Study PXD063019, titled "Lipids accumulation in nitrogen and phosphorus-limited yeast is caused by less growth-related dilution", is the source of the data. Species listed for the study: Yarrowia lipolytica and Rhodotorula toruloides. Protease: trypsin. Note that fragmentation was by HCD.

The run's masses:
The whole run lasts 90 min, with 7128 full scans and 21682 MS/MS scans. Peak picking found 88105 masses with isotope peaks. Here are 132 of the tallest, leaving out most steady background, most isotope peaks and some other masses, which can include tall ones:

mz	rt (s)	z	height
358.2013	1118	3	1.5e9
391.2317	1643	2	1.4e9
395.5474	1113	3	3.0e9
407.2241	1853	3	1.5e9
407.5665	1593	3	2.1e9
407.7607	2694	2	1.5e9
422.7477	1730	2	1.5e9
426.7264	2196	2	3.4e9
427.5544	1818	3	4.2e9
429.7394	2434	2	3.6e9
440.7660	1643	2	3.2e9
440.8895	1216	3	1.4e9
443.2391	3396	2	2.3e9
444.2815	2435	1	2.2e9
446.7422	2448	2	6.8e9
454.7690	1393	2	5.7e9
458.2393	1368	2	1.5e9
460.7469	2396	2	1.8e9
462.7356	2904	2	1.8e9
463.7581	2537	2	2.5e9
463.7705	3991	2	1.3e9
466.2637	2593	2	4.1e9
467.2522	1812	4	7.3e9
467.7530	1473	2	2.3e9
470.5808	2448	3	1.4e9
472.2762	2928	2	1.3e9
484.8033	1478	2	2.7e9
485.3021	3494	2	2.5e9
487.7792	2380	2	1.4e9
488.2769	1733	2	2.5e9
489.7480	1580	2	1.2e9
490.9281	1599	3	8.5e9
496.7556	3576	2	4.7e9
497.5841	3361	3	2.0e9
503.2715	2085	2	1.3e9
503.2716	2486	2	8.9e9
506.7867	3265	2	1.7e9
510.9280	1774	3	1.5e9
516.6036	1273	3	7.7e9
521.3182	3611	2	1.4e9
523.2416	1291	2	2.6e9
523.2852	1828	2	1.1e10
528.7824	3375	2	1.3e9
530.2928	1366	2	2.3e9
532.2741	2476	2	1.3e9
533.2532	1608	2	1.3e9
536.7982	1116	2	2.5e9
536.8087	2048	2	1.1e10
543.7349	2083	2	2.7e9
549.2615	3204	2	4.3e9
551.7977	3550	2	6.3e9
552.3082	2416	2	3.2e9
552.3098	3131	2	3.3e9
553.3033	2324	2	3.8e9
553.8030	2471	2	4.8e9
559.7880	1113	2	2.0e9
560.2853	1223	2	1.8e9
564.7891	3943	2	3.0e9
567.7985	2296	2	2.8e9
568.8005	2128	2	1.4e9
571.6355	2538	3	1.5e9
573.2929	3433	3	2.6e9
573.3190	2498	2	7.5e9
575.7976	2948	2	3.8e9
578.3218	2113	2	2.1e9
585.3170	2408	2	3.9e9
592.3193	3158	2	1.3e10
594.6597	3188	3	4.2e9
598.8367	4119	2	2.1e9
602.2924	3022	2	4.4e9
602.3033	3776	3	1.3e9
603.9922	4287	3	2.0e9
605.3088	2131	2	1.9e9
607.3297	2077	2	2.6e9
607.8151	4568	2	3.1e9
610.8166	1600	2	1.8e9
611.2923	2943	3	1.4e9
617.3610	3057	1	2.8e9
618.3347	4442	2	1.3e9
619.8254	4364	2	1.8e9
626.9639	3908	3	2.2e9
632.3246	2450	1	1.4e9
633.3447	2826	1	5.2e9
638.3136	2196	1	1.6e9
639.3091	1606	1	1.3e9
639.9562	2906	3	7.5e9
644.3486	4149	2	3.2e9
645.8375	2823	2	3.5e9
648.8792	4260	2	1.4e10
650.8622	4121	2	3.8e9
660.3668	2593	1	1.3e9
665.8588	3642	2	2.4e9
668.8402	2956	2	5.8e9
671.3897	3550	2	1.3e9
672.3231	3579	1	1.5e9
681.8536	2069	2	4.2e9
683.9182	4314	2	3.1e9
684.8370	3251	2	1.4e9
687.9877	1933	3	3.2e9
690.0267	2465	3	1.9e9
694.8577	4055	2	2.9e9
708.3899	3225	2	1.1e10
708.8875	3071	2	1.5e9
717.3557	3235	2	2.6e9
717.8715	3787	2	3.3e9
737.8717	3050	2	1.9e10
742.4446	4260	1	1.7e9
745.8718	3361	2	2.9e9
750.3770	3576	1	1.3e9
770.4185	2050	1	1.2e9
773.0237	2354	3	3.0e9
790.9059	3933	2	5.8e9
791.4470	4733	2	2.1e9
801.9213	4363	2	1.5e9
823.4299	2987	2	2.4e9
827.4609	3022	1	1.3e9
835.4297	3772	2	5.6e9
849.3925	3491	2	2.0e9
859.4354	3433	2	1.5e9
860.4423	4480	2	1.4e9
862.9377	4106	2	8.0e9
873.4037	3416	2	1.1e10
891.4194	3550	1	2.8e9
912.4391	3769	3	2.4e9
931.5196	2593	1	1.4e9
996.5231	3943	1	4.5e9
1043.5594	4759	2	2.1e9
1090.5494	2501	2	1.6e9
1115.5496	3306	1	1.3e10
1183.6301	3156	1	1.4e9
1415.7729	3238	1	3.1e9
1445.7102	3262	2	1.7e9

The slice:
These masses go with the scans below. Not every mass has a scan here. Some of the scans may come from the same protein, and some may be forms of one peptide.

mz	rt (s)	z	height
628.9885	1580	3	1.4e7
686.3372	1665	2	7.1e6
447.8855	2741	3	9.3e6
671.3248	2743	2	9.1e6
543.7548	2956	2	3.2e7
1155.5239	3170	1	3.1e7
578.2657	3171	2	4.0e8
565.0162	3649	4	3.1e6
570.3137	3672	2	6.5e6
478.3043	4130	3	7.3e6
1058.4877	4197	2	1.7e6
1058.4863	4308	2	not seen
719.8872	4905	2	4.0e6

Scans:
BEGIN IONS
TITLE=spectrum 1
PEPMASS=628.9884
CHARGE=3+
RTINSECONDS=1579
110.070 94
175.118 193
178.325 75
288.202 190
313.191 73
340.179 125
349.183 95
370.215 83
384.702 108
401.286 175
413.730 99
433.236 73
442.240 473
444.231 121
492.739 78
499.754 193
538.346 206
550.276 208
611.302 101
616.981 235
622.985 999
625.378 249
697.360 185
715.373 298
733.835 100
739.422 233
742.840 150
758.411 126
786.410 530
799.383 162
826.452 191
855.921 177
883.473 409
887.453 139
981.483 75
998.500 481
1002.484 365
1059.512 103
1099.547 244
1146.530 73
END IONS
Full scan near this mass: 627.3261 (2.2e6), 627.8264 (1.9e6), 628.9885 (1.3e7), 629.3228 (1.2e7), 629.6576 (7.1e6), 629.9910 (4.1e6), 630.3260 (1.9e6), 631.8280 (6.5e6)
Matched peaks:
mz,ion
175.12,y1
288.20,y2
401.29,y3
538.35,y4
625.38,y5
313.19,y5^2
739.42,y6
370.22,y6^2
826.45,y7
413.73,y7^2
883.47,y8
442.24,y8^2
998.50,y9
499.75,y9^2
1099.55,y10
550.28,y10^2
715.37,b7
786.41,b8
887.45,b9
444.23,b9^2
1002.48,b10
1059.51,b11
1146.53,b12
742.84,b15^2
799.38,b16^2
855.92,b17^2
433.24,y8-H2O^2
981.48,y9-NH3
697.36,b7-H2O
349.18,b7-H2O^2
384.70,b8-H2O^2
492.74,b10-H2O^2
733.84,b15-H2O^2
758.41,a8
622.99,parent-H2O^3
110.07,immonium H
Peptide: RPLSSSSATN[Deamidated]GSNSHLIR
ID confidence: secure, 99%
Lower-ranked matches: none

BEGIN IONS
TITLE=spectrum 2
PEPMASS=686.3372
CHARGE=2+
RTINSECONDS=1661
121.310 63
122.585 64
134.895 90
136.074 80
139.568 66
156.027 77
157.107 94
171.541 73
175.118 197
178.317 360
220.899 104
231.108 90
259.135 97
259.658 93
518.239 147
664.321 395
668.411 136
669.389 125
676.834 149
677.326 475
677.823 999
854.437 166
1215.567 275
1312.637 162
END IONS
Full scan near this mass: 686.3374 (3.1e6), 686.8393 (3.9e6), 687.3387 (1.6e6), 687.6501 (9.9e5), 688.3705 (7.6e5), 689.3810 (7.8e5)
Matched peaks:
mz,ion
175.12,y1
854.44,y7
1215.57,y10
518.24,b4
157.11,y1-H2O
259.14,y2-NH3
677.33,parent-H2O^2
677.82,parent-NH3^2
136.07,immonium Y
Peptide: RTMELYSNTTR
ID confidence: favoured, 80%
Lower-ranked matches: other (outside chance, 20%)

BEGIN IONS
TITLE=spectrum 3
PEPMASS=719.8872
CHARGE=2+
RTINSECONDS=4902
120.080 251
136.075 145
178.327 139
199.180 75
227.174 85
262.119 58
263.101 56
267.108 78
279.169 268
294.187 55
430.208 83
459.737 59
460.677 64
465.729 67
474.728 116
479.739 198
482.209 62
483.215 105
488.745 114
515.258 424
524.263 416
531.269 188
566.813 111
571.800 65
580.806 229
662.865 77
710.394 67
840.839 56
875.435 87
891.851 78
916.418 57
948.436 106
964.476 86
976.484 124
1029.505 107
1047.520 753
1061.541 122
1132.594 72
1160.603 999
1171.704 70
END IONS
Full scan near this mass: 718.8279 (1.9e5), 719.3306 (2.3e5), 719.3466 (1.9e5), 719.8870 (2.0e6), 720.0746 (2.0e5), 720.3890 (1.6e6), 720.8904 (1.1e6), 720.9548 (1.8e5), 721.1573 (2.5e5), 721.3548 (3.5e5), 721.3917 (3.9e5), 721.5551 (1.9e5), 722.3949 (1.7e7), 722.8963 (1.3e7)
Matched peaks:
mz,ion
279.17,y2
875.44,b8
976.48,b9
488.75,b9^2
1047.52,b10
524.26,b10^2
1160.60,b11
580.81,b11^2
479.74,b9-H2O^2
1029.51,b10-H2O
515.26,b10-H2O^2
571.80,b11-H2O^2
199.18,internal LI-CO
227.17,internal LI
120.08,immonium F
Peptide: VPHNEQGLTALIF
ID confidence: favoured, 70%
Lower-ranked matches: other (outside chance, 30%)

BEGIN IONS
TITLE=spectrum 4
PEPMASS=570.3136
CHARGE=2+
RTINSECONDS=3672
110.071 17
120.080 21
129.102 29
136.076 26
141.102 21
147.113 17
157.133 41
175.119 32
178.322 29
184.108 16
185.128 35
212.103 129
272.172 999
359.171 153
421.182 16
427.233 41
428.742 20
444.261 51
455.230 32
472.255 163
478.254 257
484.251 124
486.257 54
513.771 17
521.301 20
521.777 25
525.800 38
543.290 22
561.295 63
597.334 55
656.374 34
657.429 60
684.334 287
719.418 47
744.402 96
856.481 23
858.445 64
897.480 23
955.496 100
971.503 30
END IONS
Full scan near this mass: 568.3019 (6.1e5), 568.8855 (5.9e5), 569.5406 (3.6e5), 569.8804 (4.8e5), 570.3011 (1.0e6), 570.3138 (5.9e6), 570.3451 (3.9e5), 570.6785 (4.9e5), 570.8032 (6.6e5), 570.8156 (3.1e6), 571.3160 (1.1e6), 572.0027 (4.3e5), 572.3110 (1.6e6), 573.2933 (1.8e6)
Matched peaks:
mz,ion
175.12,y1
272.17,y2
484.25,y4
597.33,y5
744.40,y6
858.45,y7
955.50,y8
478.25,y8^2
513.77,y9^2
185.13,b2
543.29,b5
656.37,b6
157.13,a2
184.11,internal PN-CO
212.10,internal PN
359.17,internal PNF
472.26,internal PNFL
684.33,internal PNFLPD
120.08,immonium F
Peptide: LAPNFLPDPR
ID confidence: secure, 99%
Lower-ranked matches: none

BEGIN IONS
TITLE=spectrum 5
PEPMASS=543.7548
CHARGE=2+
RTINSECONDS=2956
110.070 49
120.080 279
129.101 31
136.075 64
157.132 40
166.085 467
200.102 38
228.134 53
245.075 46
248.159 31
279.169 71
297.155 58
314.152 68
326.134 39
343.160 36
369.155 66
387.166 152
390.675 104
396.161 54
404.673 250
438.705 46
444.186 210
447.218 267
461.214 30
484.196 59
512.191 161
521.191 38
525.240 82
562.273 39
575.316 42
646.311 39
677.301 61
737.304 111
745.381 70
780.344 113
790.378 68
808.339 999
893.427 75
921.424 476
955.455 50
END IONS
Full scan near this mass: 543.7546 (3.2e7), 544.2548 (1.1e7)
Matched peaks:
mz,ion
166.09,y1
279.17,y2
575.32,y5
955.46,y8
512.19,b4
737.30,b6
369.16,b6^2
808.34,b7
404.67,b7^2
921.42,b8
461.21,b8^2
396.16,b7-NH3^2
484.20,a4
780.34,a7
893.43,a8
200.10,internal QA
297.16,internal PQA
110.07,immonium H
120.08,immonium F
Peptide: MDQHPQAIF
ID confidence: secure, 98%
Lower-ranked matches: none

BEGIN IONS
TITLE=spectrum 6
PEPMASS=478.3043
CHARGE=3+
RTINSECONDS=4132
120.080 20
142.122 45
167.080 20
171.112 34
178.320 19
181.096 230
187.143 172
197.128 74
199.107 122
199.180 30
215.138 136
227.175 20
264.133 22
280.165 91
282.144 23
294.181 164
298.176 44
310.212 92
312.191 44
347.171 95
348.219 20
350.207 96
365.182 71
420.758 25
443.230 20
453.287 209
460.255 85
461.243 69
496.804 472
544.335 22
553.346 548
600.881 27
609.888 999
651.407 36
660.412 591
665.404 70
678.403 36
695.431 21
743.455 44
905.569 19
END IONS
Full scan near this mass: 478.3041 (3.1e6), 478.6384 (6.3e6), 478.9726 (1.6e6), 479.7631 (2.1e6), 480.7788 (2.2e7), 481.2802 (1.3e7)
Matched peaks:
mz,ion
695.43,y6
348.22,y6^2
905.57,y8
453.29,y8^2
496.80,y9^2
553.35,y10^2
609.89,y11^2
660.41,y12^2
215.14,b2
678.40,y6-NH3
544.34,y10-H2O^2
600.88,y11-H2O^2
651.41,y12-H2O^2
197.13,b2-H2O
310.21,b3-H2O
187.14,a2
199.18,internal LL-CO
227.18,internal LL
280.17,internal LSP-H2O
298.18,internal LSP
Peptide: ITLLSPLPGRLPR
ID confidence: secure, 99%
Lower-ranked matches: none

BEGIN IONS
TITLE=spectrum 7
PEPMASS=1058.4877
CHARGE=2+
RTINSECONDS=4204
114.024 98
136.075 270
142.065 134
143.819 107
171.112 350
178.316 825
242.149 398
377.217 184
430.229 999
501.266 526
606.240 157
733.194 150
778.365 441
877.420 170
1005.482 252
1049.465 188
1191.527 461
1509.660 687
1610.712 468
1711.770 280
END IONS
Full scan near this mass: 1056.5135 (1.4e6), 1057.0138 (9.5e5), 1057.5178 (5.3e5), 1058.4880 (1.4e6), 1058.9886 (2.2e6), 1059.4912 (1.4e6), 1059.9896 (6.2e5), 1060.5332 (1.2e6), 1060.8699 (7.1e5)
Matched peaks:
mz,ion
430.23,y4
501.27,y5
1005.48,y8
1191.53,y10
1509.66,y14
1610.71,y15
1711.77,y16
171.11,b2
242.15,b3
778.37,b9
1049.47,parent-H2O^2
136.08,immonium Y
Peptide: VAAYTTGGGFADYC[Nethylmaleimide]IAPADK
ID confidence: secure, 99%
Lower-ranked matches: none

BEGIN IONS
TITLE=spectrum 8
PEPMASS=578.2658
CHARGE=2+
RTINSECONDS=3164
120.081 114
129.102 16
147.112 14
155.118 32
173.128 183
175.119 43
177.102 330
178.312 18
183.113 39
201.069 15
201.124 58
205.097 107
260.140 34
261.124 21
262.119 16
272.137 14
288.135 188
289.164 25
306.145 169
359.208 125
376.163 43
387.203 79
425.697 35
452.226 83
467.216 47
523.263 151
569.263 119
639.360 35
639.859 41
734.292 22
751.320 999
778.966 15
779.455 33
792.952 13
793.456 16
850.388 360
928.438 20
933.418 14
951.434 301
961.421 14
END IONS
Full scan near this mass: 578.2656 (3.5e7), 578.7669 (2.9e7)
Matched peaks:
mz,ion
175.12,y1
289.16,y2
452.23,y3
523.26,y4
751.32,y5
376.16,y5^2
850.39,y6
425.70,y6^2
951.43,y7
205.10,b2
306.15,b3
272.14,y2-NH3
734.29,y5-NH3
933.42,y7-H2O
467.22,y7-H2O^2
288.14,b3-H2O
387.20,b4-H2O
177.10,a2
569.26,parent-H2O^2
173.13,internal TV-CO
183.11,internal TV-H2O
201.12,internal TV
120.08,immonium F
Peptide: GFTVC[Nethylmaleimide]AYNR
ID confidence: secure, 99%
Lower-ranked matches: none

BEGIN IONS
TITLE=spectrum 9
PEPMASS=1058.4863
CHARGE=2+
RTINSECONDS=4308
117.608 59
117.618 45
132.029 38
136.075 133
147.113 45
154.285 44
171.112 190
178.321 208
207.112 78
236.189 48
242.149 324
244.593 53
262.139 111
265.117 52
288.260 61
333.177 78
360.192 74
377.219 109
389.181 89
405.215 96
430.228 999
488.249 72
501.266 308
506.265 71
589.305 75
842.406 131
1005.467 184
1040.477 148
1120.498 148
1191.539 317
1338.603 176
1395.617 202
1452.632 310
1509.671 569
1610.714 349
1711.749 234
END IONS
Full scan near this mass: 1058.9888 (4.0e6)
Same precursor as scan 7, but 2 min later. Shared peaks include that scan's b3, y4, y5, y8, y10, y14, y15 and y16.
Matched peaks:
mz,ion
147.11,y1
262.14,y2
333.18,y3
430.23,y4
501.27,y5
842.41,y7
1005.47,y8
1120.50,y9
1191.54,y10
1338.60,y11
1395.62,y12
1452.63,y13
1509.67,y14
1610.71,y15
1711.75,y16
171.11,b2
242.15,b3
405.22,b4
506.27,b5
488.25,b5-H2O
589.31,b6-H2O
377.22,a4
265.12,internal YT
136.08,immonium Y
Peptide: VAAYTTGGGFADYC[Nethylmaleimide]IAPADK
ID confidence: secure, 99%
Lower-ranked matches: none

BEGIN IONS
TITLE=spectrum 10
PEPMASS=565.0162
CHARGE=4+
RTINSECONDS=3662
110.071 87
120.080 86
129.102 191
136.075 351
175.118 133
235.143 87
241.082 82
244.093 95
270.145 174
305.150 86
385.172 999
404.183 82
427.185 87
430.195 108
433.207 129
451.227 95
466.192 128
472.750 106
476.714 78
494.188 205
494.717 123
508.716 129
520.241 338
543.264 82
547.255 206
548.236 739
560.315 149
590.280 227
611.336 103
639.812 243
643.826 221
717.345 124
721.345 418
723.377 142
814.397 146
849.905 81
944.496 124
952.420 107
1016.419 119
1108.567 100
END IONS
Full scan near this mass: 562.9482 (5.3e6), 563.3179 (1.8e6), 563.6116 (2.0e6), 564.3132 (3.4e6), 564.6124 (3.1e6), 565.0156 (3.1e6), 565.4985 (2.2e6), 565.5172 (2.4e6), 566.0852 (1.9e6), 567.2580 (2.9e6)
Matched peaks:
mz,ion
175.12,y1
952.42,y7
476.71,y7^2
590.28,y9^2
639.81,y10^2
721.35,y11^2
814.40,y13^2
543.26,y13^3
849.91,y14^2
430.20,b4
110.07,immonium H
120.08,immonium F
136.08,immonium Y
Peptide: ESVNEASVYVNIGHC[Nethylmaleimide]HFAR
ID confidence: probable, 90%
Lower-ranked matches: none

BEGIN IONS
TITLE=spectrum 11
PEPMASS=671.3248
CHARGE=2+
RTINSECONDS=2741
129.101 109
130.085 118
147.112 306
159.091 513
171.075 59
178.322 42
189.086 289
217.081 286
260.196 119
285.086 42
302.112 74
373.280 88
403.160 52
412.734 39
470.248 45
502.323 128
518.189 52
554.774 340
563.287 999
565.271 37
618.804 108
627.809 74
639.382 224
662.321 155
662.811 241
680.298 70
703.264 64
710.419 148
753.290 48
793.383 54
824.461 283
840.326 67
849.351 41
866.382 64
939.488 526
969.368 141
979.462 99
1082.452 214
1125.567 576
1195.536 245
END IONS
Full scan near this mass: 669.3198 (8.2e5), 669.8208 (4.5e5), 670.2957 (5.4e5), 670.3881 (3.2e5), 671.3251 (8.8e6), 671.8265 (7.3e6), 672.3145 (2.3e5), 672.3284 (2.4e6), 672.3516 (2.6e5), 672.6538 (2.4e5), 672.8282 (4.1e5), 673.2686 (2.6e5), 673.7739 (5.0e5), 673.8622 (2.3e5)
Matched peaks:
mz,ion
147.11,y1
260.20,y2
373.28,y3
502.32,y4
639.38,y5
710.42,y6
824.46,y7
412.73,y7^2
939.49,y8
470.25,y8^2
1125.57,y9
563.29,y9^2
627.81,y10^2
217.08,b2
403.16,b3
518.19,b4
703.26,b6
840.33,b7
969.37,b8
1082.45,b9
1195.54,b10
129.10,y1-H2O
130.09,y1-NH3
554.77,y9-NH3^2
618.80,y10-H2O^2
189.09,a2
662.32,parent-H2O^2
662.81,parent-NH3^2
302.11,internal WD
159.09,immonium W
Peptide: SEWDNAHELIK
ID confidence: secure, 99%
Lower-ranked matches: none

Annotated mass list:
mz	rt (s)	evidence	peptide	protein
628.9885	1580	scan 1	RPLSSSSATN[Deamidated]GSNSHLIR	BY PROTMAP: gi|472580707|gb|EMS18485.1| Pol II transcription elongation factor [Rhodosporidium toruloides NP11] gi|647402933|emb|CDR49121.1| RHTO0S23e01068g1_1 [Rhodosporidium toruloides] (A0A0K3C6C1)
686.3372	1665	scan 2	RTMELYSNTTR (uncertain)	Replication factor C subunit 4 (A0A061B0W2), if the peptide is right
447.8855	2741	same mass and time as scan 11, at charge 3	SEWDNAHELIK	BY PROTMAP: gi|472580707|gb|EMS18485.1| Pol II transcription elongation factor [Rhodosporidium toruloides NP11] gi|647402933|emb|CDR49121.1| RHTO0S23e01068g1_1 [Rhodosporidium toruloides] (A0A0K3C6C1)
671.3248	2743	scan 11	SEWDNAHELIK	BY PROTMAP: gi|472580707|gb|EMS18485.1| Pol II transcription elongation factor [Rhodosporidium toruloides NP11] gi|647402933|emb|CDR49121.1| RHTO0S23e01068g1_1 [Rhodosporidium toruloides] (A0A0K3C6C1)
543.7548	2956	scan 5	MDQHPQAIF	BY PROTMAP: gi|472580707|gb|EMS18485.1| Pol II transcription elongation factor [Rhodosporidium toruloides NP11] gi|647402933|emb|CDR49121.1| RHTO0S23e01068g1_1 [Rhodosporidium toruloides] (A0A0K3C6C1)
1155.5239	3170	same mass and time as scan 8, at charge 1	GFTVC[Nethylmaleimide]AYNR	6-phosphogluconate dehydrogenase, decarboxylating (A0A2T0A6H7)
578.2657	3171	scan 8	GFTVC[Nethylmaleimide]AYNR	6-phosphogluconate dehydrogenase, decarboxylating (A0A2T0A6H7)
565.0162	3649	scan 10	ESVNEASVYVNIGHC[Nethylmaleimide]HFAR	BY PROTMAP: gi|472580707|gb|EMS18485.1| Pol II transcription elongation factor [Rhodosporidium toruloides NP11] gi|647402933|emb|CDR49121.1| RHTO0S23e01068g1_1 [Rhodosporidium toruloides] (A0A0K3C6C1)
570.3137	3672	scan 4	LAPNFLPDPR	BY PROTMAP: gi|472580707|gb|EMS18485.1| Pol II transcription elongation factor [Rhodosporidium toruloides NP11] gi|647402933|emb|CDR49121.1| RHTO0S23e01068g1_1 [Rhodosporidium toruloides] (A0A0K3C6C1)
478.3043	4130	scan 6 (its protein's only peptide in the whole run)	ITLLSPLPGRLPR	CLP1 (rests on one peptide)
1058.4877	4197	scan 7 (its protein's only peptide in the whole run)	VAAYTTGGGFADYC[Nethylmaleimide]IAPADK	Probable quinone oxidoreductase (A0A0K3CD40) (rests on one peptide)
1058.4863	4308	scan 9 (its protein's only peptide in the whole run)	VAAYTTGGGFADYC[Nethylmaleimide]IAPADK	Probable quinone oxidoreductase (A0A0K3CD40) (rests on one peptide)
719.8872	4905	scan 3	VPHNEQGLTALIF (uncertain)	Replication factor C subunit 4 (A0A061B0W2), if the peptide is right

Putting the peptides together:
- Scans 1, 4, 5, 10 and 11: 5 peptides of BY PROTMAP: gi|472580707|gb|EMS18485.1| Pol II transcription elongation factor [Rhodosporidium toruloides NP11] gi|647402933|emb|CDR49121.1| RHTO0S23e01068g1_1 [Rhodosporidium toruloides] (FGENESH: predicted gene_1.53, A0A0K3C6C1). These scans cover residues 251-260, 435-443, 608-625, 707-717 and 873-891 of its 1222 residues.